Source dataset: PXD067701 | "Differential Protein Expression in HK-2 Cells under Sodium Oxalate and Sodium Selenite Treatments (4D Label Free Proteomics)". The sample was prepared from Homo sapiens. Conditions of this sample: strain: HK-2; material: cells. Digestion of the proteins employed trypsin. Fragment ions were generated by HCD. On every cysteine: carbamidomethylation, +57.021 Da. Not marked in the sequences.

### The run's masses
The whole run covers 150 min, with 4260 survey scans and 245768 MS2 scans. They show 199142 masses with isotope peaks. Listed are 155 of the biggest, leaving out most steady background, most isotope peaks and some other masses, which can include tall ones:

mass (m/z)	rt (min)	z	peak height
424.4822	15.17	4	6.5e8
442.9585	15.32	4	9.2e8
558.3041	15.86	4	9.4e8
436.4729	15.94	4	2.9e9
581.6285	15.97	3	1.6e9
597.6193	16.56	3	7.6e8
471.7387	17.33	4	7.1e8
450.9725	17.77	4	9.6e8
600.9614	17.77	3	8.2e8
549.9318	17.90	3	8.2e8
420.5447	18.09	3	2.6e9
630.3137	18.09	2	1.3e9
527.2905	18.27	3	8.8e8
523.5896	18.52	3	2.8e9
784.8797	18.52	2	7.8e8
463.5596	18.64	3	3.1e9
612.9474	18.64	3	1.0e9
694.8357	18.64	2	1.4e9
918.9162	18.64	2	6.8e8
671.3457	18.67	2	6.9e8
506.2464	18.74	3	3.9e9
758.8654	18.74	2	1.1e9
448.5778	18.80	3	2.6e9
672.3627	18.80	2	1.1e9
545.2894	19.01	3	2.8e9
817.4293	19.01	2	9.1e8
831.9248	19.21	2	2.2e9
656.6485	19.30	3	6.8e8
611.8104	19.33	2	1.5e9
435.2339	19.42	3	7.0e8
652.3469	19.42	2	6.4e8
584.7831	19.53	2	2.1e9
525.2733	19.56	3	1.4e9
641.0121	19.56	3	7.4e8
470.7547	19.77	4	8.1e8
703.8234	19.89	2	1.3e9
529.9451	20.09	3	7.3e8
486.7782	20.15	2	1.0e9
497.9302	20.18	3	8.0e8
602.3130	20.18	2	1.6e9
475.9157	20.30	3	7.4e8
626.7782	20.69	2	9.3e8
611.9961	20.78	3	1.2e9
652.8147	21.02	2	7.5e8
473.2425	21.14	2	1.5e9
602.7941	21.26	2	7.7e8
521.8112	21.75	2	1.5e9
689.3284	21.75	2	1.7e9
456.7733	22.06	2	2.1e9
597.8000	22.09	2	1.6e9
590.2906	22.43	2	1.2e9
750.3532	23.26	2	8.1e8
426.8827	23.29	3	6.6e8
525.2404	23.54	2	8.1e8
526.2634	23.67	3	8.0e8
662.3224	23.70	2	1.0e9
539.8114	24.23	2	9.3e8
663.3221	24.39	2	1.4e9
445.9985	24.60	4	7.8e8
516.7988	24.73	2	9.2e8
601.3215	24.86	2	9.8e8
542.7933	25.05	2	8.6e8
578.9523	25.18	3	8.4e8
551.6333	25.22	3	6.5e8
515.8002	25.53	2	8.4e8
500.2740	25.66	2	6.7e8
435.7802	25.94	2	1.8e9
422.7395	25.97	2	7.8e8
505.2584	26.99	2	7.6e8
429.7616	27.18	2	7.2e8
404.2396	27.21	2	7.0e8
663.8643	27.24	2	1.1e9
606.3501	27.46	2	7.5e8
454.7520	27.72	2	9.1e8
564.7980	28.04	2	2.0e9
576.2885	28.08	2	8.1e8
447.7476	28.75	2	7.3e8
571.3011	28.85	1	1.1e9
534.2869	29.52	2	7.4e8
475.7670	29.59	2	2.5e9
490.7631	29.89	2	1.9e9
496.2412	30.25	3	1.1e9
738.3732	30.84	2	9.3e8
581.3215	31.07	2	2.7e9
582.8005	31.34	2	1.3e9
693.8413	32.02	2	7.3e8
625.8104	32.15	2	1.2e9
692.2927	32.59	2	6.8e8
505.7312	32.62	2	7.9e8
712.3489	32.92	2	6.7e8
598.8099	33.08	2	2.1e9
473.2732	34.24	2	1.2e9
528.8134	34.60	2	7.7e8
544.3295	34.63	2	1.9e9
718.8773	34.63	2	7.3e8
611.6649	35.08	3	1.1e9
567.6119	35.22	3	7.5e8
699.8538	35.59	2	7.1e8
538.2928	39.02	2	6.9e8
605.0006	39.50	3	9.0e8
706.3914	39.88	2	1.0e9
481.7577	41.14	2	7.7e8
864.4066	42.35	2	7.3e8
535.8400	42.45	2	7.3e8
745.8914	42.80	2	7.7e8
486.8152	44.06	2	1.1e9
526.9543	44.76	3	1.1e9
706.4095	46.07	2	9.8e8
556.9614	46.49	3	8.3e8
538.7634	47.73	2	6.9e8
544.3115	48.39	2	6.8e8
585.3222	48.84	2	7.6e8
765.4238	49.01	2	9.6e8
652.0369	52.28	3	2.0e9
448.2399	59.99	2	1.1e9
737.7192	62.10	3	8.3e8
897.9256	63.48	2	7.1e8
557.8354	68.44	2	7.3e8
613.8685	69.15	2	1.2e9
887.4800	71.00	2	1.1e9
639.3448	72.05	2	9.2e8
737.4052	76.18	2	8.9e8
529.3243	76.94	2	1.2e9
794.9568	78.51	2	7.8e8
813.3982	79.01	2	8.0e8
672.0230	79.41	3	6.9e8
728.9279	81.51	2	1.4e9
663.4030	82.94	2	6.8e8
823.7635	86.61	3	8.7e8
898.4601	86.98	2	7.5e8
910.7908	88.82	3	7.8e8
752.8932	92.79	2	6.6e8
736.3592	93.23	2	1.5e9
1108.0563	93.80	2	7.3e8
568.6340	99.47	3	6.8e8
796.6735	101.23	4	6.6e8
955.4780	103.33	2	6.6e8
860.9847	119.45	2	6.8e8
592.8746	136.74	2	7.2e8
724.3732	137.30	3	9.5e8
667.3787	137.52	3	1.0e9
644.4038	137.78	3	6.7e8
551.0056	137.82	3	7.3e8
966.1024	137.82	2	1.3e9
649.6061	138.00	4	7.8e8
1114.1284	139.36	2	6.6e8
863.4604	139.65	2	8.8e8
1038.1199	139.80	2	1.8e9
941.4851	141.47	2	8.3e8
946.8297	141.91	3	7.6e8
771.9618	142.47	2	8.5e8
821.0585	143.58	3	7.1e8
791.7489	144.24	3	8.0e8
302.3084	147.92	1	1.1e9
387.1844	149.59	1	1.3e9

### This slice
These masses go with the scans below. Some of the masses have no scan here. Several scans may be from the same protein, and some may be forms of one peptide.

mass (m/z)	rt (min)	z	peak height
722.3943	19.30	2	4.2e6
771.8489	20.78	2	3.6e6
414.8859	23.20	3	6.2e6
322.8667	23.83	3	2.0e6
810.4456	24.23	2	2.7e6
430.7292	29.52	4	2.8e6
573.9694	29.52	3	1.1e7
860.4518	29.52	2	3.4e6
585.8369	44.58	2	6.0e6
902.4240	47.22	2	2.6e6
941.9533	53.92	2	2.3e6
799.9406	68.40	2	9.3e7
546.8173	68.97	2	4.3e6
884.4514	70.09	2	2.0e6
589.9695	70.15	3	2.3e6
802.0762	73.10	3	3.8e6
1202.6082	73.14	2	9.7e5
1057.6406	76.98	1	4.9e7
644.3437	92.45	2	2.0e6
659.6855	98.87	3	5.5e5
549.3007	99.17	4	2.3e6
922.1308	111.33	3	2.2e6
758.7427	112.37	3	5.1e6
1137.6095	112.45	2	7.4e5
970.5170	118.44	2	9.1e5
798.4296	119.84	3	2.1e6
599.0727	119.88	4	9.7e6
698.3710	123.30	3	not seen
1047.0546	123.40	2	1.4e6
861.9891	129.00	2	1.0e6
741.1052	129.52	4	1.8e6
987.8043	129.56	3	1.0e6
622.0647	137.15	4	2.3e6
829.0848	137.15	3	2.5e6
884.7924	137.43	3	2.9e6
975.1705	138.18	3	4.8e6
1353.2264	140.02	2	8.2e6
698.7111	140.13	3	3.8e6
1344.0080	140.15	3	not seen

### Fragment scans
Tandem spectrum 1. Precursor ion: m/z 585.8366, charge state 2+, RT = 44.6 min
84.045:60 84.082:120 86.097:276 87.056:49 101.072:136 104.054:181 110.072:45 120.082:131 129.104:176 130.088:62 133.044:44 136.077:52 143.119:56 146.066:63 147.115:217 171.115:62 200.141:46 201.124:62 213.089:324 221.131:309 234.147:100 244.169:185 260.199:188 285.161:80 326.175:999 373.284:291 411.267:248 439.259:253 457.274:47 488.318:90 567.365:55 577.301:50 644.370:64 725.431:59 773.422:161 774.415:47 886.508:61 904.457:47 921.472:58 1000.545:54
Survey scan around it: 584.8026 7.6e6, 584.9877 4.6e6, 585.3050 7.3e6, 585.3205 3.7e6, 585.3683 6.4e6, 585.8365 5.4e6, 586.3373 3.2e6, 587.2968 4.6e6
Peaks accounted for:
y5	644.370
y6	773.422
y7	886.508
y8	1000.545
b2	171.115
b3	285.161
a2	143.119
E-H2O immonium	84.045
L/I immonium	86.097
N immonium	87.056
Q immonium	101.072
First choice: VANIEEVLQR [0.80]

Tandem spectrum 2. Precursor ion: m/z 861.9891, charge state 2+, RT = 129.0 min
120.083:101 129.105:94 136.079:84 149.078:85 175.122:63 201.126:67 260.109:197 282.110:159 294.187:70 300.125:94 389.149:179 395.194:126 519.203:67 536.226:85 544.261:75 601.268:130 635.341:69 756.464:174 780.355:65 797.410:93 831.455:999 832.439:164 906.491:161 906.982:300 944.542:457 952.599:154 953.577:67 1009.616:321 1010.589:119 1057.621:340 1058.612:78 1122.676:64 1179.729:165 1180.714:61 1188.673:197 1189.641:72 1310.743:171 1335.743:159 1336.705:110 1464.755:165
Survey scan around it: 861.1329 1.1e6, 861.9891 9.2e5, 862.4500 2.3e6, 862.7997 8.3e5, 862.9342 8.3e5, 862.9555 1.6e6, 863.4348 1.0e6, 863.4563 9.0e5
Peaks accounted for:
y8	756.464
y10	952.599
y11	1009.616
y12	1122.676
y13	1179.729
y14	1310.743
b6	601.268
b3-H2O	282.110
b4-H2O	395.194
First choice: DPSIMGIGPVPAISGALK [0.90]

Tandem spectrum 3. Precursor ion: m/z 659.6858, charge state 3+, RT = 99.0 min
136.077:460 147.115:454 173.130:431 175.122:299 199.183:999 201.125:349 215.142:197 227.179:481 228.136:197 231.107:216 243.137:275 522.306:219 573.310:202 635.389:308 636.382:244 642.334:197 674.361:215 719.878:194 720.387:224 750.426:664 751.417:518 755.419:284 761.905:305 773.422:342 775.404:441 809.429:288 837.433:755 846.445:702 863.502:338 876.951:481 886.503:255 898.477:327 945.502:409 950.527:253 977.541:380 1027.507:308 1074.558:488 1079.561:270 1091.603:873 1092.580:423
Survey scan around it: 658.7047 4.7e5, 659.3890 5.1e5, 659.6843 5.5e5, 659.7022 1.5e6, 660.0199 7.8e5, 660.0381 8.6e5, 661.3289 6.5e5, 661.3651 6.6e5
Peaks accounted for:
y1	147.115
y5	636.382
y6	751.417
y7	898.477
y8	1027.507
b7	837.433
b8	950.527
b9	1079.561
Y immonium	136.077
First choice: VSRPYSFIEFDTFIQK [0.80]

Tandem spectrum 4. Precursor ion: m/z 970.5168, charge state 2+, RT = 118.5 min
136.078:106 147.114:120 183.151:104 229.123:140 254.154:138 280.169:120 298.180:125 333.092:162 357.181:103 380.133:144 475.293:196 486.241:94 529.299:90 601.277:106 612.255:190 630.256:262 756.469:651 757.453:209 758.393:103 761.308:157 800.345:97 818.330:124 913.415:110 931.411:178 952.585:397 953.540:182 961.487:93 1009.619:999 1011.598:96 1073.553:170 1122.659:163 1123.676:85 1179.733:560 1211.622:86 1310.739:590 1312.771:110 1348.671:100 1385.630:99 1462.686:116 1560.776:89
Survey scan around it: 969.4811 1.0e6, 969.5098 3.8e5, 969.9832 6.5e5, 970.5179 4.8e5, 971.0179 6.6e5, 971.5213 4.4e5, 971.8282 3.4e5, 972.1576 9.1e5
Relative to scan 2, this peptide measures about 217.06 Da heavier. Recurring here: scan 2's y8, y10, y11, y13 and y14. Moved by the same mass: scan 2's b6 to 818.330 (b8 here).
Peaks accounted for:
y1	147.114
y5	475.293
y8	756.469
y10	952.585
y11	1009.619
y13	1179.733
y14	1310.739
b3	333.092
b6	630.256
b7	761.308
b8	818.330
b9	931.411
b6-H2O	612.255
b9-H2O	913.415
parent-H2O++	961.487
int GPV	254.154
int PSI-H2O	280.169
int PSI	298.180
int PSIMG	486.241
First choice: GCDPSIMGIGPVPAISGALK [0.90]

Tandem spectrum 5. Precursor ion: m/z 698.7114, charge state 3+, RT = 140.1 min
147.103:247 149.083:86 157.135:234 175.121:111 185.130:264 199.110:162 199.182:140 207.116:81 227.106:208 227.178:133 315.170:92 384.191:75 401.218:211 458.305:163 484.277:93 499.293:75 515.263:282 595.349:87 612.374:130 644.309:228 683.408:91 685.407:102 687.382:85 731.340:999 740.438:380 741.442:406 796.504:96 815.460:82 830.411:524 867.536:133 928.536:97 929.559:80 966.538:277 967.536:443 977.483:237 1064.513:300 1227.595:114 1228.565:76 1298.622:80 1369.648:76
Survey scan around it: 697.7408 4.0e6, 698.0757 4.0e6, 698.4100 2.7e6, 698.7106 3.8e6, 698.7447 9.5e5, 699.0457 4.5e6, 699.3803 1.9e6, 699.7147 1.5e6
Peaks accounted for:
y1	175.121
y3	401.218
y4	515.263
y5	644.309
y6	731.340
y7	830.411
y8	977.483
y9	1064.513
y10	1227.595
y11	1298.622
y12	1369.648
b2	185.130
b5	499.293
b6	612.374
b8	796.504
b9	867.536
y3-NH3	384.191
b6-NH3	595.349
a2	157.135
int PE-CO	199.110
int LL-CO	199.182
int PE	227.106
int LL	227.178
int LSN	315.170
First choice: ALLSNILAAYSFVSENPER [0.99]

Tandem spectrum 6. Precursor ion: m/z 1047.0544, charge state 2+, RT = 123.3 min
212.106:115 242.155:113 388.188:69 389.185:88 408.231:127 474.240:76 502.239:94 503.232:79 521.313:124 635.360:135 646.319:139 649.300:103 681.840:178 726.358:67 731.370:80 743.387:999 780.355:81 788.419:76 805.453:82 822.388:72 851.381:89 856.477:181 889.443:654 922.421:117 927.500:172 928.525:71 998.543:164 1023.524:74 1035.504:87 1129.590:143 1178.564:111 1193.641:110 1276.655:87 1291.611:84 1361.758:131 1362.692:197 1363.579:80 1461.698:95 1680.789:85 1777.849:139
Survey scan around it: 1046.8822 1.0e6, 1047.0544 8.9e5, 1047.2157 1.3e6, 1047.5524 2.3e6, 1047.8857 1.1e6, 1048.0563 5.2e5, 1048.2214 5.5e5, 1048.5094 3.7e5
Peaks accounted for:
b8	822.388
b14	1291.611
b16	1461.698
y4-H2O	388.188
First choice: YAVGSACIGGGQGIAVIIQSTA [0.60]

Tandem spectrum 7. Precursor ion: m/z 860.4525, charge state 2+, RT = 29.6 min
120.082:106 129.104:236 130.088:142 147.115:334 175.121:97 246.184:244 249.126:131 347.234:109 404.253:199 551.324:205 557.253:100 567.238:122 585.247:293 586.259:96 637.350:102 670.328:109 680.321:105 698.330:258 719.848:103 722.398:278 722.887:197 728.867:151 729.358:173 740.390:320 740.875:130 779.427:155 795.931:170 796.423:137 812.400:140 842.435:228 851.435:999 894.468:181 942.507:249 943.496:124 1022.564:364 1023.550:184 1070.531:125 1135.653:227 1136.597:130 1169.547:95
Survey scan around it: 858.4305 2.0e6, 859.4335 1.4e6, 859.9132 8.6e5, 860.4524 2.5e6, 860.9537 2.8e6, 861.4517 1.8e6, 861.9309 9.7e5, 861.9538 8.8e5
Peaks accounted for:
y1	147.115
y2	246.184
y3	347.234
y4	404.253
y5	551.324
y7	779.427
y8	894.468
y9	1022.564
y10	1135.653
y14++	722.398
y15++	795.931
b6	585.247
b7	698.330
y1-H2O	129.104
y1-NH3	130.088
b6-H2O	567.238
b7-H2O	680.321
b14-H2O++	728.867
b14-NH3++	729.358
a2	249.126
a6	557.253
parent-H2O++	851.435
F immonium	120.082
First choice: EFGGGHIKDEVFGTVK [0.99]

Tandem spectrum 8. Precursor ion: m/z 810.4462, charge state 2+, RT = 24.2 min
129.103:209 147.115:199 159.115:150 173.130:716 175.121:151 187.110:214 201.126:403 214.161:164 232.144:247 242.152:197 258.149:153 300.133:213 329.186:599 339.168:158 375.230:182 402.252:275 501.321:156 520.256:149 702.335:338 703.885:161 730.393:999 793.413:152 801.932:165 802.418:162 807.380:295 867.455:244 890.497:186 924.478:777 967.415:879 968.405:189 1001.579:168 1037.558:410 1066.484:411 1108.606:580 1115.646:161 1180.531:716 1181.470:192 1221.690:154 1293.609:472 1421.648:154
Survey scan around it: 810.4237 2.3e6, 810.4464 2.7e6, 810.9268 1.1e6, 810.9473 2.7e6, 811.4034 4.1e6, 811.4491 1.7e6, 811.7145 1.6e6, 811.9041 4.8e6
Peaks accounted for:
y1	175.121
y6	520.256
y8	730.393
y9	867.455
y10	924.478
y11	1037.558
y12	1108.606
y13	1221.690
y16++	703.885
b10	890.497
parent-NH3++	801.932
int GAI	242.152
int NGGA	300.133
First choice: VNGGAIALGHPLGGSGSR [0.99]

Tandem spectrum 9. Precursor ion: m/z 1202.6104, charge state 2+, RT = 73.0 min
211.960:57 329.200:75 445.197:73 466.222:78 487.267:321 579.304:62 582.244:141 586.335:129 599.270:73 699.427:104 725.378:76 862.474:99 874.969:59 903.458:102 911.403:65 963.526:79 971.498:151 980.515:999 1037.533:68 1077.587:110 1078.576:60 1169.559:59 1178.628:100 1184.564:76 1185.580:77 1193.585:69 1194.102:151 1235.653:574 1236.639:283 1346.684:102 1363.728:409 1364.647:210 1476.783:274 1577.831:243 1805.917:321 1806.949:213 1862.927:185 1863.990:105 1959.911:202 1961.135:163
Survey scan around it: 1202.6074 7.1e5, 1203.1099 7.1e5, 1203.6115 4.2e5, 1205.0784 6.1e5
Peaks accounted for:
y3	329.200
y5	487.267
y6	586.335
y7	699.427
y8	862.474
y9	963.526
y10	1077.587
y11	1178.628
y12	1235.653
y13	1363.728
y14	1476.783
y15	1577.831
y17	1805.917
y17++	903.458
y18	1862.927
y19++	980.515
y20++	1037.533
b4	445.197
b6	599.270
b11	1169.559
y13-NH3	1346.684
y19-H2O++	971.498
b6-NH3	582.244
parent-H2O++	1193.585
parent-NH3++	1194.102
First choice: LGCNPGPMTLQGTNTYLVGTGPR [0.99]

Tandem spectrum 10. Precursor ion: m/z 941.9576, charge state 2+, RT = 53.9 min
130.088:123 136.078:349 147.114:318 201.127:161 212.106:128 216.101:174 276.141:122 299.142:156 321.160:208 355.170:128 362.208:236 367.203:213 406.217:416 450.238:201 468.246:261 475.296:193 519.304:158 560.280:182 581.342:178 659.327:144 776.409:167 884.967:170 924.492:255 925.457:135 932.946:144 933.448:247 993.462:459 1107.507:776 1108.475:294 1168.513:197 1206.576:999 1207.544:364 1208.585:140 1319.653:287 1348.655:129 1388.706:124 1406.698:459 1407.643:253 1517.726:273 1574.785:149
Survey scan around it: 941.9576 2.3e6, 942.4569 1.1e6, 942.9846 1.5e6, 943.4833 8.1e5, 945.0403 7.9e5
Peaks accounted for:
y1	147.114
y3	406.217
y4	519.304
y8	993.462
y10	1206.576
y11	1319.653
y12	1406.698
b8	776.409
b11	1107.507
y1-NH3	130.088
y12-H2O	1388.706
y13-NH3	1517.726
b7-H2O	659.327
parent-H2O++	932.946
parent-NH3++	933.448
int SI	201.127
int QS	216.101
int FQ	276.141
First choice: GSGFQSIVNGCQEICVK [0.99]

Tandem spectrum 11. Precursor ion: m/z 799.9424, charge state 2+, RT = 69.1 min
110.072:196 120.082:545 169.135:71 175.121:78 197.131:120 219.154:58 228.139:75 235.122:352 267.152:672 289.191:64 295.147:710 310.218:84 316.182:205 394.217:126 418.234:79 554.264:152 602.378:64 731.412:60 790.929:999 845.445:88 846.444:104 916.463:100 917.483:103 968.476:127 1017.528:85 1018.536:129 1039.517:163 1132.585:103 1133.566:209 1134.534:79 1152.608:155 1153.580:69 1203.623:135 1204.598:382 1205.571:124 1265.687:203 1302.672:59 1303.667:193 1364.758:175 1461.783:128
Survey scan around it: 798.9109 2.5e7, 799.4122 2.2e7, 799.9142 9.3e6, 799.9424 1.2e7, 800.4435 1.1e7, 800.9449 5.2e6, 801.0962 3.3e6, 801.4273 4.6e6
Peaks accounted for:
y1	175.121
y4	554.264
y8	968.476
y9	1039.517
y10	1152.608
y11	1265.687
y12	1364.758
y13++	731.412
b2	235.122
b3-H2O	316.182
parent-H2O++	790.929
int PVI	310.218
H immonium	110.072
First choice: HPVILASIVDSYER [0.99]

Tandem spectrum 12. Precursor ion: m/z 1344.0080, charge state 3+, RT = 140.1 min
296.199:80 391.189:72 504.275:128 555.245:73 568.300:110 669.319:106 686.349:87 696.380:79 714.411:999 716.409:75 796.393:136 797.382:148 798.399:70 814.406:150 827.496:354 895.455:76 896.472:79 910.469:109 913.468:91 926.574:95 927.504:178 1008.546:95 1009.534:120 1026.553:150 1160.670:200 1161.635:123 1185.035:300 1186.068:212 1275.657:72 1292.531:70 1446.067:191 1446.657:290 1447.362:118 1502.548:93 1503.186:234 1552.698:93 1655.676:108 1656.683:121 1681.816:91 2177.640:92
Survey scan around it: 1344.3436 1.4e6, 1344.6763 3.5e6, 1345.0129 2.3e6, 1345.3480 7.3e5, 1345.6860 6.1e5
Peaks accounted for:
y3	391.189
y4	504.275
y6	714.411
y7	827.496
y8	926.574
y10	1160.670
b6	686.349
b7	814.406
b8	927.504
b9	1026.553
b27++	1552.698
b3-H2O	296.199
b6-NH3	669.319
b7-H2O	796.393
b7-NH3	797.382
b8-NH3	910.469
b9-H2O	1008.546
b9-NH3	1009.534
First choice: ISIENEQLVIGSYSQPSDSWDKDYDSFVLPLLEDK [0.90]

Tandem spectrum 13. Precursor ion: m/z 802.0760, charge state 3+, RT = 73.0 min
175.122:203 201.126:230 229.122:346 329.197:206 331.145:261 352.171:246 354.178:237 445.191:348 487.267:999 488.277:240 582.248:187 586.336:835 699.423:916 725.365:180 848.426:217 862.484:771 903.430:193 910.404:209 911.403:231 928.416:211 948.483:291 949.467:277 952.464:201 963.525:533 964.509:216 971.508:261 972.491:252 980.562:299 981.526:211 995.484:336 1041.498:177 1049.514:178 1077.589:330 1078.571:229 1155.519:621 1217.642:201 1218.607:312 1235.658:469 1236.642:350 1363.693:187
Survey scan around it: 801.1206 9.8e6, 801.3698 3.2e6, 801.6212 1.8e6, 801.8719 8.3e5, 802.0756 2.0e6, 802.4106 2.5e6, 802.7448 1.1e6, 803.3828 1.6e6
Same neutral mass as scan 9, at another charge and at about the same time. Shared peaks include scan 9's y3, y5, y6, y7, y8, y9, y10 and y12.
Peaks accounted for:
y1	175.122
y3	329.197
y5	487.267
y6	586.336
y7	699.423
y8	862.484
y9	963.525
y10	1077.589
y12	1235.658
y13	1363.693
b3	331.145
b4	445.191
b9	928.416
b10	1041.498
y12-H2O	1217.642
y12-NH3	1218.607
y19-H2O++	971.508
b6-NH3	582.248
b9-H2O	910.404
b9-NH3	911.403
First choice: LGCNPGPMTLQGTNTYLVGTGPR [0.99]

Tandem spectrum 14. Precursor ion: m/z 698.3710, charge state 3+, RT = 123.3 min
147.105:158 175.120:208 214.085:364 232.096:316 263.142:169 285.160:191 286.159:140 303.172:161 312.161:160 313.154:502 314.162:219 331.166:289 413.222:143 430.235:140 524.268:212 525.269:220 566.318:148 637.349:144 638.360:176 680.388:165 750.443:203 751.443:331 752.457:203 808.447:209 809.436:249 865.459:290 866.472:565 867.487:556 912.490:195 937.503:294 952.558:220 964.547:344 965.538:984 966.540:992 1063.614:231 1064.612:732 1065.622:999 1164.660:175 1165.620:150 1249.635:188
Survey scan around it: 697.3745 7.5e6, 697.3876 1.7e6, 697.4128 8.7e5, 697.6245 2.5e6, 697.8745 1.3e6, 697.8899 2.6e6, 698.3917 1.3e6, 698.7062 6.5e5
Peaks accounted for: -
First choice: YAVGSACIGGGQGIAVIIQSTA [0.60]

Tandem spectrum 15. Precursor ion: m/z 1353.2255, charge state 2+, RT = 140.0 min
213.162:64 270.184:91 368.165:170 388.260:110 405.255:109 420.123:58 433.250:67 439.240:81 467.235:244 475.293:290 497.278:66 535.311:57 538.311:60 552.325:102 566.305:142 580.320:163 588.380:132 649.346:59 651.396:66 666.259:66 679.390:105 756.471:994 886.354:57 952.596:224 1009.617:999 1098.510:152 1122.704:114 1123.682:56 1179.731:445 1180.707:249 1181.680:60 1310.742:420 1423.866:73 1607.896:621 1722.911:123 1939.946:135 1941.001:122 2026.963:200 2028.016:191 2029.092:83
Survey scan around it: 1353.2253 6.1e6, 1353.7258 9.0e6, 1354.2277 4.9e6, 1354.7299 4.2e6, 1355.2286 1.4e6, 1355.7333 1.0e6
Against scan 4, this peptide measures about 765.42 Da heavier. Shared peaks include that scan's y5, y8, y10, y11 and y13. Moved by the same mass: that scan's b3 to 1098.510 (b10 here).
Peaks accounted for:
y4	388.260
y5	475.293
y6	588.380
y8	756.471
y10	952.596
y11	1009.617
y12	1122.704
y13	1179.731
y15	1423.866
b2	213.162
b3	270.184
b4	433.250
b5	580.320
b6	679.390
b10	1098.510
a4	405.255
a5	552.325
a6	651.396
int GYF	368.165
int SGCD	420.123
int VGYF	467.235
int PAISGA	497.278
First choice: IVGYFVSGCDPSIMGIGPVPAISGALK [0.99]

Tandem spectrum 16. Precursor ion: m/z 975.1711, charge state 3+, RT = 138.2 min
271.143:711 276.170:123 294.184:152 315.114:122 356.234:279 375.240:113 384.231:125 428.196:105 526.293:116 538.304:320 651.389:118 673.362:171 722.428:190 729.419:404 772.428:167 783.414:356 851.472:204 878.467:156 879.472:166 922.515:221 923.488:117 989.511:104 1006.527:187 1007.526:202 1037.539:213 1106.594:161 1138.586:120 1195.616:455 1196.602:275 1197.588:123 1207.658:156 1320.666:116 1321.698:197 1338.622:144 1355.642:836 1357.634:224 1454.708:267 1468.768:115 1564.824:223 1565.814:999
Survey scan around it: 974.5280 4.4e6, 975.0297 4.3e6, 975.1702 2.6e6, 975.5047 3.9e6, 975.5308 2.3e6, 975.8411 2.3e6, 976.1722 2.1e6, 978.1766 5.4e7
Peaks accounted for:
y2	276.170
y3	375.240
y4	538.304
y5	651.389
y6	722.428
y7	851.472
y8	922.515
y9	1037.539
y10	1138.586
y11	1195.616
y12	1355.642
y13	1454.708
y12-NH3	1338.622
int GPC	315.114
First choice: SLSVNTLDVLGPCLVCGTDAEAIYVTR [0.90]

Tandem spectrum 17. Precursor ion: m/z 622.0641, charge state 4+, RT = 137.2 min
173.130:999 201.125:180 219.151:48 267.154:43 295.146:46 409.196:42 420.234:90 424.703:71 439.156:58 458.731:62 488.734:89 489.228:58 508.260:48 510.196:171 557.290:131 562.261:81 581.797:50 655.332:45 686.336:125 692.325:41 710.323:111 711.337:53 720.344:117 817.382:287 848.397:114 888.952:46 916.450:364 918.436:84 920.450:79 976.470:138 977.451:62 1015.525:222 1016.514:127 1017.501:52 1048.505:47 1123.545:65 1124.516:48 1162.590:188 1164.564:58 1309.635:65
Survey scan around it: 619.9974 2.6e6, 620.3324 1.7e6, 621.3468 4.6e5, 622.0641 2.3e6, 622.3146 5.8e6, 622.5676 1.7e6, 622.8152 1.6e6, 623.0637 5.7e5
Peaks accounted for:
y3	420.234
y4	557.290
y5	686.336
y6	817.382
y6++	409.196
y7	916.450
y7++	458.731
y8	1015.525
y8++	508.260
y9	1162.590
y9++	581.797
y10	1309.635
y10++	655.332
b2	201.125
b7	710.323
b9	920.450
b10	1048.505
a2	173.130
int FF-CO	267.154
int FF	295.146
First choice: SLDADHAPLQQFFVVMEHCLK [0.99]

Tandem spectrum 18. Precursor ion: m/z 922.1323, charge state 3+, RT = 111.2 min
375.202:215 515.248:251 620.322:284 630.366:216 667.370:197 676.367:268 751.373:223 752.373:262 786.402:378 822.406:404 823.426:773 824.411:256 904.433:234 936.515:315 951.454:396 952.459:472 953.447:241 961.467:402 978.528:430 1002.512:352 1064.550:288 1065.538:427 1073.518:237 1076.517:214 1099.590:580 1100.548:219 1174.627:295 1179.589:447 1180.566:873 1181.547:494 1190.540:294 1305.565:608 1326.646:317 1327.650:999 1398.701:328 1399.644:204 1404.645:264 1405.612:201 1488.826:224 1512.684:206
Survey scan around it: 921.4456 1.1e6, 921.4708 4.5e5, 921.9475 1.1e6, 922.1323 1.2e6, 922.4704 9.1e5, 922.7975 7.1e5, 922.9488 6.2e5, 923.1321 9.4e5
Peaks accounted for:
y3	375.202
y6	630.366
y8	904.433
y9	961.467
y11	1190.540
y12	1305.565
y13	1404.645
b9	978.528
First choice: TPLSDTLHLPVWVDNDGNCAALAER [0.90]

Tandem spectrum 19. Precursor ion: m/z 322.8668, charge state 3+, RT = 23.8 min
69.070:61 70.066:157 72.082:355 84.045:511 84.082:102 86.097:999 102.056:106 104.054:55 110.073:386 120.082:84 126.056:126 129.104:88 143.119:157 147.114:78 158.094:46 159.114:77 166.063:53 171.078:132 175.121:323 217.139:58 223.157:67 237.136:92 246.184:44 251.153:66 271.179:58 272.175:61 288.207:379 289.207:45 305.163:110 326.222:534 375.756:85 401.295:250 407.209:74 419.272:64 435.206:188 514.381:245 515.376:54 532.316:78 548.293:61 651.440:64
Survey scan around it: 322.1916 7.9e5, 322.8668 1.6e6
Peaks accounted for:
y1	175.121
y2	288.207
y3	401.295
y4	514.381
y5	651.440
y5++	326.222
y6++	375.756
y7++	419.272
y1-NH3	158.094
y2-NH3	271.179
b4-H2O	435.206
b5-H2O	548.293
a1	102.056
int HI-CO	223.157
int VH	237.136
int HI	251.153
V immonium	72.082
E-H2O immonium	84.045
L/I immonium	86.097
H immonium	110.073
First choice: ESVHIILR [0.99]

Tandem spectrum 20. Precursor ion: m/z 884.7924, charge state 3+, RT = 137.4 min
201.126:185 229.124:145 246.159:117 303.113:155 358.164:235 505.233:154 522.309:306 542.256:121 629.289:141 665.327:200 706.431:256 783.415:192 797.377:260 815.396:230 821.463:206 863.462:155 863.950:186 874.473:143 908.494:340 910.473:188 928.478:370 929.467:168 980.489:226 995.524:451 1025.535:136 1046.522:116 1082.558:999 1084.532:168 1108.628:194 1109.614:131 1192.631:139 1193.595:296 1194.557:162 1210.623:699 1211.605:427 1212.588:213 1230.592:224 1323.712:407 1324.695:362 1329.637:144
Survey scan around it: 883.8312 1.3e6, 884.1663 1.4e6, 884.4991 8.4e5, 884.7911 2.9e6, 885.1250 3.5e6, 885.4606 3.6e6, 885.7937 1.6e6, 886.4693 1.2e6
Peaks accounted for:
y2	246.159
y4	522.309
y6	706.431
y7	821.463
y8	908.494
y9	995.524
y10	1082.558
y11	1210.623
y12	1323.712
b6	629.289
b8	815.396
b9	928.478
b12	1230.592
b13	1329.637
y11-H2O	1192.631
y11-NH3	1193.595
y17-H2O++	910.473
b8-H2O	797.377
b12-H2O	1212.588
int TV	201.126
int PETVD	542.256
First choice: SPETVDSVIMGNVLQSSSDAIYLAR [0.90]

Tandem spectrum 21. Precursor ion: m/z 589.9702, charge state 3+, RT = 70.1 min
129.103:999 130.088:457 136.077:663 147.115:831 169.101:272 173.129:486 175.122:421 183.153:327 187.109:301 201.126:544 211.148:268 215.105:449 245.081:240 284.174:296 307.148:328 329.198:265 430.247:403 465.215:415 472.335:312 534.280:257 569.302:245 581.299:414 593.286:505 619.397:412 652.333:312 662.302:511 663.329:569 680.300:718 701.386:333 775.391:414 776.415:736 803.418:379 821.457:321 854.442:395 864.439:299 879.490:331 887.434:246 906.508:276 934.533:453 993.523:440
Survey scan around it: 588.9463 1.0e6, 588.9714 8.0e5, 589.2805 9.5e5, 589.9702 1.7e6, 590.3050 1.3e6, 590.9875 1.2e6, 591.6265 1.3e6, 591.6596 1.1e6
Peaks accounted for:
y1	147.115
y2	307.148
y4	534.280
y5	663.329
y6	776.415
y11++	652.333
b4	465.215
b5	593.286
b6	680.300
b8	864.439
y1-H2O	129.103
y1-NH3	130.088
y7-NH3	887.434
b6-H2O	662.302
b7-H2O	775.391
First choice: [Acetyl]-ADHVQSLAQLENLCK [0.90]

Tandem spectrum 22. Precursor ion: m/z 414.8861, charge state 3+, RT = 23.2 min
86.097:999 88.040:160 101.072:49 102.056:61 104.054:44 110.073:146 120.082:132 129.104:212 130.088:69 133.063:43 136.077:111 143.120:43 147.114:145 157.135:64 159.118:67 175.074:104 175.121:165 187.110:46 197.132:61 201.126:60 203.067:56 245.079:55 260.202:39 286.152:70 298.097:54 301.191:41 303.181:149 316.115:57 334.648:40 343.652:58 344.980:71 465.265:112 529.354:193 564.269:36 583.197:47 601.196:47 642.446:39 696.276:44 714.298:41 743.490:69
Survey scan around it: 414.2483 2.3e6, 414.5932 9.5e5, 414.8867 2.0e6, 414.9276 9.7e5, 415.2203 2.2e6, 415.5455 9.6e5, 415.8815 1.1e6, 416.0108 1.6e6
Peaks accounted for:
y1	175.121
y2	303.181
y4	529.354
y5	642.446
y6	743.490
b2	203.067
b6	714.298
y2-NH3	286.152
b5-H2O	583.197
b6-H2O	696.276
a1	88.040
a2	175.074
L/I immonium	86.097
Q immonium	101.072
H immonium	110.073
First choice: DSCHTLLLQR [0.99]

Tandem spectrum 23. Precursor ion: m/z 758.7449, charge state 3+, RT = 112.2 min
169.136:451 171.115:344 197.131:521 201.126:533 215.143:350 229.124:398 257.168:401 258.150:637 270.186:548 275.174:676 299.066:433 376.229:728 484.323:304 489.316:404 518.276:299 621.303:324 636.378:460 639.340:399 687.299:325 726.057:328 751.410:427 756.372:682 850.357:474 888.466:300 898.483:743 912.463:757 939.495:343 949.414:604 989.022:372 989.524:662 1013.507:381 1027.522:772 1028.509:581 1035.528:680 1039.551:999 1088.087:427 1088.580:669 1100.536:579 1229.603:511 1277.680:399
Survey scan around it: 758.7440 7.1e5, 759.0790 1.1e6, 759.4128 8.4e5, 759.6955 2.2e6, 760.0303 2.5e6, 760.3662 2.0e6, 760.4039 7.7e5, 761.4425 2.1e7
Peaks accounted for:
y2	275.174
y5	636.378
y6	751.410
y7	898.483
y8	1027.522
y15++	939.495
y16++	989.022
y17++	1039.551
y18++	1088.087
b2	197.131
y2-NH3	258.150
a2	169.136
a3	270.186
y16++ isotope	989.524
y18++ isotope	1088.580
First choice: VPTVSRPYSFIEFDTFIQK [0.90]

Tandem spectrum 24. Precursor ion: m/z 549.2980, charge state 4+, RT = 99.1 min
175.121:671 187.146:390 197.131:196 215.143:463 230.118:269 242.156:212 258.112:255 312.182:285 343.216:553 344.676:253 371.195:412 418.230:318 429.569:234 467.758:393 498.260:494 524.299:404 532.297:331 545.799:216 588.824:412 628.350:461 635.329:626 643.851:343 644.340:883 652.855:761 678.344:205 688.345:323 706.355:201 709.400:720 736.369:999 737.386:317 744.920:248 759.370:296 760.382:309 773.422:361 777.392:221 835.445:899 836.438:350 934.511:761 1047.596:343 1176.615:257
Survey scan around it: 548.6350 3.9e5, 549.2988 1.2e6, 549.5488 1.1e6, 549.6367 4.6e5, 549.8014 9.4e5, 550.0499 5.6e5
Peaks accounted for:
y1	175.121
y2	312.182
y3	498.260
y4	635.329
y5	736.369
y6	835.445
y6++	418.230
y7	934.511
y7++	467.758
y8	1047.596
y8++	524.299
y9	1176.615
y9++	588.824
y10++	652.855
y11++	709.400
y12++	744.920
b2	215.143
b6	706.355
b7	777.392
y10-H2O++	643.851
y10-NH3++	644.340
b2-H2O	197.131
b6-H2O	688.345
b7-H2O	759.370
a2	187.146
int QE-CO	230.118
int QE	258.112
int IQE	371.195
First choice: LTEFNTAIQEIVVTHWHR [0.99]

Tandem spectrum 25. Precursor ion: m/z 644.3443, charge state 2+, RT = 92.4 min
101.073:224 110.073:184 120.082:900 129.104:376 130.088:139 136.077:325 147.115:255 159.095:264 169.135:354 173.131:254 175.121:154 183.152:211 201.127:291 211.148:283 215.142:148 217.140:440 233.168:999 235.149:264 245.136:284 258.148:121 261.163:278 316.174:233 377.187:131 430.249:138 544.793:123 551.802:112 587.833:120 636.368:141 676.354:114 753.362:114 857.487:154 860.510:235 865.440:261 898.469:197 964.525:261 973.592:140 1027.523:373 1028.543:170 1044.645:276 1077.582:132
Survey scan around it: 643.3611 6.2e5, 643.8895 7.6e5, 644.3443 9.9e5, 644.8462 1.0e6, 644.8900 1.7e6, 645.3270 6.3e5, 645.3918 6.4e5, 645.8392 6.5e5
Compared with scan 23, this peptide measures about 986.54 Da lighter. Recurring here: scan 23's y5, y7 and y8.
Peaks accounted for:
y1	147.115
y5	636.368
y7	898.469
y8	1027.523
b2	261.163
b6	753.362
y1-H2O	129.104
y1-NH3	130.088
y2-NH3	258.148
a2	233.168
Q immonium	101.073
F immonium	120.082
First choice: FIEFDTFIQK [0.80]

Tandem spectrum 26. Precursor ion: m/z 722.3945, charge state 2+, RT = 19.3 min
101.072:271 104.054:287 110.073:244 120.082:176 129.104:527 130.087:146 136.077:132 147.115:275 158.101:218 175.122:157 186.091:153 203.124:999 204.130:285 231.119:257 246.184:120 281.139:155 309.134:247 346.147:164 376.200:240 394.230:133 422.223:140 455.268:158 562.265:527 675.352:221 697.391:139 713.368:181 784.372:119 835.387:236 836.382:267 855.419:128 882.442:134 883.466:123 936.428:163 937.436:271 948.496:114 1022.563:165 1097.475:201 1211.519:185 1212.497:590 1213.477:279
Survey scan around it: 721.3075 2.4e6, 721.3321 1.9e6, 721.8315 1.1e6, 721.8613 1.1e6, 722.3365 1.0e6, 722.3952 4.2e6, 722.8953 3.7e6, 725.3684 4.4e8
Against scan 7, this peptide measures about 276.12 Da lighter. The peaks in common include that scan's y1, y2 and y9. Moved by the same mass: scan 7's b6 to 309.134 (b4 here).
Peaks accounted for:
y1	147.115
y2	246.184
y9	1022.563
b4	309.134
y1-H2O	129.104
y1-NH3	130.087
parent-H2O++	713.368
H immonium	110.073
F immonium	120.082
First choice: GGGHIKDEVFGTVK [0.70]

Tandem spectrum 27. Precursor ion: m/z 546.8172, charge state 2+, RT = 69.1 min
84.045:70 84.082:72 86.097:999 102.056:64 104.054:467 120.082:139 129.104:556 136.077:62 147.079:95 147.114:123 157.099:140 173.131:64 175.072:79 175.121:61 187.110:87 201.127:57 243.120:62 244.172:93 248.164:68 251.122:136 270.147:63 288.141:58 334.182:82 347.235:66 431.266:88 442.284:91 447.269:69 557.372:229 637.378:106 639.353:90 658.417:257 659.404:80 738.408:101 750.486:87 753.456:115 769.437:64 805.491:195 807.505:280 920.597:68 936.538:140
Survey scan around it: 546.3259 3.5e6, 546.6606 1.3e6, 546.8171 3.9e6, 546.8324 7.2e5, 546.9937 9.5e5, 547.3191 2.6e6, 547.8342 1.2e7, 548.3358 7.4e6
Peaks accounted for:
y1	147.114
y3	347.235
y5	557.372
y6	658.417
y7	805.491
y8	936.538
b2	157.099
b3	288.141
a2	129.104
int TV-CO	173.131
int TV	201.127
K-NH3 immonium	84.082
L/I immonium	86.097
M immonium	104.054
F immonium	120.082
First choice: GVMFTPLTVK [0.99]

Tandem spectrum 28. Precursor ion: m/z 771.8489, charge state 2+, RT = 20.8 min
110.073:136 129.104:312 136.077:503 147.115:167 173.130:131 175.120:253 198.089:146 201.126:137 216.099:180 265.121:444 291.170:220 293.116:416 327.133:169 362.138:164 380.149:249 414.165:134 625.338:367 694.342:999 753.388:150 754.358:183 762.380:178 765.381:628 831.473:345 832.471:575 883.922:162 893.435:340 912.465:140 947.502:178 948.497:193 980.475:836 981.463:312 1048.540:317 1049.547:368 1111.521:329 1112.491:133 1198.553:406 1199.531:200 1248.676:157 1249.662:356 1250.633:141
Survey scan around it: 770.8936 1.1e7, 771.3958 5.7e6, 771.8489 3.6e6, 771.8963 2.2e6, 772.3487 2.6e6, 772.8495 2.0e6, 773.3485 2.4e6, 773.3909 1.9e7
Peaks accounted for:
y1	175.120
y5	694.342
y6	765.381
y7	893.435
y8	980.475
y9	1111.521
y10	1198.553
b3	216.099
b3-H2O	198.089
b4-H2O	327.133
b5-H2O	414.165
Y immonium	136.077
First choice: GGTESMSQAPYCVR [0.99]

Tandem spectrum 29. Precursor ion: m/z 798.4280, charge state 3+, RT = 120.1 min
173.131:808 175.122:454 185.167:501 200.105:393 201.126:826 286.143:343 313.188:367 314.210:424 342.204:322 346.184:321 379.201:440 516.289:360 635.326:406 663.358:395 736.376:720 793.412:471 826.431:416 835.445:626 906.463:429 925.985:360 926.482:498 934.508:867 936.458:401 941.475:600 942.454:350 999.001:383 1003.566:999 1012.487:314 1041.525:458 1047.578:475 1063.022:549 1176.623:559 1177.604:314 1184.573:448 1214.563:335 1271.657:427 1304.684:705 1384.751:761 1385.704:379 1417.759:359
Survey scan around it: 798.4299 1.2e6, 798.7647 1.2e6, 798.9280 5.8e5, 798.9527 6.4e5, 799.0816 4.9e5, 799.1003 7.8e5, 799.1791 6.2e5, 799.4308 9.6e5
Relative to scan 24, the neutral mass is about 199.10 Da heavier. Shared peaks include that scan's y1, y4, y5, y6, y7, y8 and y9.
Peaks accounted for:
y1	175.122
y4	635.326
y5	736.376
y6	835.445
y7	934.508
y8	1047.578
y9	1176.623
y10	1304.684
y11	1417.759
y15++	925.985
b2	200.105
b3	313.188
b18++	1041.525
int EIV	342.204
y15++ isotope	926.482
First choice: QALTEFNTAIQEIVVTHWHR [0.99]

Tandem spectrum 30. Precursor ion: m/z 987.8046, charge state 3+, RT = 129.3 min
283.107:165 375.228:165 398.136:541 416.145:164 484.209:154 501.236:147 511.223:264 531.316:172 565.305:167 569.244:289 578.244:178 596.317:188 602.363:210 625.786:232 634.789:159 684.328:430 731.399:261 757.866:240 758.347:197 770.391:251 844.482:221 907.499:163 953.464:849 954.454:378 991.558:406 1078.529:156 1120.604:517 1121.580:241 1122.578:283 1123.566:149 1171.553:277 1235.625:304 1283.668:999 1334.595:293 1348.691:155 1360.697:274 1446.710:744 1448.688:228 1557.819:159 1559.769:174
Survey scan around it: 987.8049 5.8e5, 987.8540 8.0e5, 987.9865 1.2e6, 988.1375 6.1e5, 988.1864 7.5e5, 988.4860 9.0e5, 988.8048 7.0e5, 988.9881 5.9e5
Peaks accounted for:
y8	953.464
y10	1171.553
y11	1334.595
b10++	578.244
b11++	634.789
b12++	684.328
b13++	757.866
b10-H2O++	569.244
b11-H2O++	625.786
First choice: HSHEGDYLESIVFIYSMPGYTCSIR [0.90]

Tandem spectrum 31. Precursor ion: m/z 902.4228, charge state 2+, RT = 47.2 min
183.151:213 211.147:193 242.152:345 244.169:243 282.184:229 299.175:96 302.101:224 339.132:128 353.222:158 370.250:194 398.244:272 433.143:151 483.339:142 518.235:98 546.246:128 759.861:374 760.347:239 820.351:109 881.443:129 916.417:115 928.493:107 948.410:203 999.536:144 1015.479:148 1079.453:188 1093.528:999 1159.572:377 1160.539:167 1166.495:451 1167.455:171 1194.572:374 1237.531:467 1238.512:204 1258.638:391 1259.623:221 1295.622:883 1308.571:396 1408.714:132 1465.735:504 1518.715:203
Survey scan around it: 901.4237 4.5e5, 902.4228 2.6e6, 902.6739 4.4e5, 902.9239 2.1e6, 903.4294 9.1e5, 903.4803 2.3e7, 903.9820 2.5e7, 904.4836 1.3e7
Peaks accounted for:
y7	820.351
y8	948.410
y9	1079.453
y10	1166.495
y11	1237.531
y12	1308.571
y14	1518.715
y14++	759.861
int PLA	282.184
int PLAA	353.222
First choice: DGLPLAASMQEDEQSGR [0.90]

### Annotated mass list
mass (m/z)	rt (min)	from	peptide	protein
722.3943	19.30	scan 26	GGGHIKDEVFGTVK (uncertain)	TWF1, if the peptide is right
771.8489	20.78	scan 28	GGTESMSQAPYCVR	ACAA2
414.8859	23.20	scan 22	DSCHTLLLQR	RUFY1
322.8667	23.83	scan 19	ESVHIILR	XPO7
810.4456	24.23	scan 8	VNGGAIALGHPLGGSGSR	ACAA2
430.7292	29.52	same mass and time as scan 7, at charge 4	EFGGGHIKDEVFGTVK	TWF1
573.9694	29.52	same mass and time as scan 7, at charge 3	EFGGGHIKDEVFGTVK	TWF1
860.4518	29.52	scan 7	EFGGGHIKDEVFGTVK	TWF1
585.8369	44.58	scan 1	VANIEEVLQR (uncertain)	SEC22B, if the peptide is right
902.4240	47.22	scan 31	DGLPLAASMQEDEQSGR	SEC22B
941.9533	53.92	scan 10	GSGFQSIVNGCQEICVK	ACAA2
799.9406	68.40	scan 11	HPVILASIVDSYER	EIF3F
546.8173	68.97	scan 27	GVMFTPLTVK	EIF3F
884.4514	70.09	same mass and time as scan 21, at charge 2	[Acetyl]-ADHVQSLAQLENLCK	XPO7
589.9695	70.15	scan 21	[Acetyl]-ADHVQSLAQLENLCK	XPO7
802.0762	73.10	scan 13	LGCNPGPMTLQGTNTYLVGTGPR	LACTB2
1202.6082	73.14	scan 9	LGCNPGPMTLQGTNTYLVGTGPR	LACTB2
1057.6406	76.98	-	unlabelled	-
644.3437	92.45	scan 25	FIEFDTFIQK (uncertain)	SEC22B, if the peptide is right
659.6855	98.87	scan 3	VSRPYSFIEFDTFIQK (uncertain)	SEC22B, if the peptide is right
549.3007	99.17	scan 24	LTEFNTAIQEIVVTHWHR	LACTB2
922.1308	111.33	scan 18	TPLSDTLHLPVWVDNDGNCAALAER	GNE
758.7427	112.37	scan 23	VPTVSRPYSFIEFDTFIQK	SEC22B
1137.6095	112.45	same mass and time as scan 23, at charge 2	VPTVSRPYSFIEFDTFIQK	SEC22B
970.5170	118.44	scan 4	GCDPSIMGIGPVPAISGALK	ACAA2
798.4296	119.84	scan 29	QALTEFNTAIQEIVVTHWHR	LACTB2
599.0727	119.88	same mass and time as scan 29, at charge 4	QALTEFNTAIQEIVVTHWHR	LACTB2
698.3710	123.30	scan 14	YAVGSACIGGGQGIAVIIQSTA (uncertain)	ACAA2, if the peptide is right
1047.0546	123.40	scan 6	YAVGSACIGGGQGIAVIIQSTA (uncertain)	ACAA2, if the peptide is right
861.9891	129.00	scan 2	DPSIMGIGPVPAISGALK	ACAA2
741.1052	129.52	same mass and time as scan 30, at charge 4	HSHEGDYLESIVFIYSMPGYTCSIR	TWF1
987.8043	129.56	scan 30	HSHEGDYLESIVFIYSMPGYTCSIR	TWF1
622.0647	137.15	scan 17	SLDADHAPLQQFFVVMEHCLK	RUFY1
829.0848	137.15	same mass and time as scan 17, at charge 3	SLDADHAPLQQFFVVMEHCLK	RUFY1
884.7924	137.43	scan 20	SPETVDSVIMGNVLQSSSDAIYLAR	ACAA2
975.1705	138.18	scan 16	SLSVNTLDVLGPCLVCGTDAEAIYVTR	NUP43
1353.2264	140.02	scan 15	IVGYFVSGCDPSIMGIGPVPAISGALK	ACAA2
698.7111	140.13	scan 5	ALLSNILAAYSFVSENPER	EVA1A
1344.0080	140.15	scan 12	ISIENEQLVIGSYSQPSDSWDKDYDSFVLPLLEDK	TWF1

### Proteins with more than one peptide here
- Scans 2, 4, 8, 10, 15, 20 and 28: 7 peptides of 3-ketoacyl-CoA thiolase, mitochondrial (ACAA2, P42765). These scans cover residues 47-71, 93-109, 117-130, 279-305 and 343-360 of its 397 residues. Scans 6 and 14 may belong here too.
- Scans 7, 12 and 30: 3 peptides of Twinfilin-1 (TWF1, Q12792). These scans cover residues 30-64, 111-126 and 243-267 of its 350 residues. Scan 26 may belong here too.
- Scans 9, 13, 24 and 29: 3 peptides of Endoribonuclease LACTB2 (LACTB2, Q53H82). These scans cover residues 19-41 and 61-80 of its 288 residues.
- Scans 11 and 27: 2 peptides of Eukaryotic translation initiation factor 3 subunit F (EIF3F, O00303). These scans cover residues 95-108 and 229-238 of its 357 residues.
- Scans 17 and 22: 2 peptides of RUN and FYVE domain-containing protein 1 (RUFY1, Q96T51). These scans cover residues 137-157 and 693-702 of its 708 residues.
- Scans 19 and 21: 2 peptides of Exportin-7 (XPO7, Q9UIA9). These scans cover residues 2-16 and 419-426 of its 1087 residues.
- Scans 23 and 31: 2 peptides of Vesicle-trafficking protein SEC22b (SEC22B, O75396). These scans cover residues 12-28 and 103-121 of its 215 residues. Scans 1, 3 and 25 may belong here too.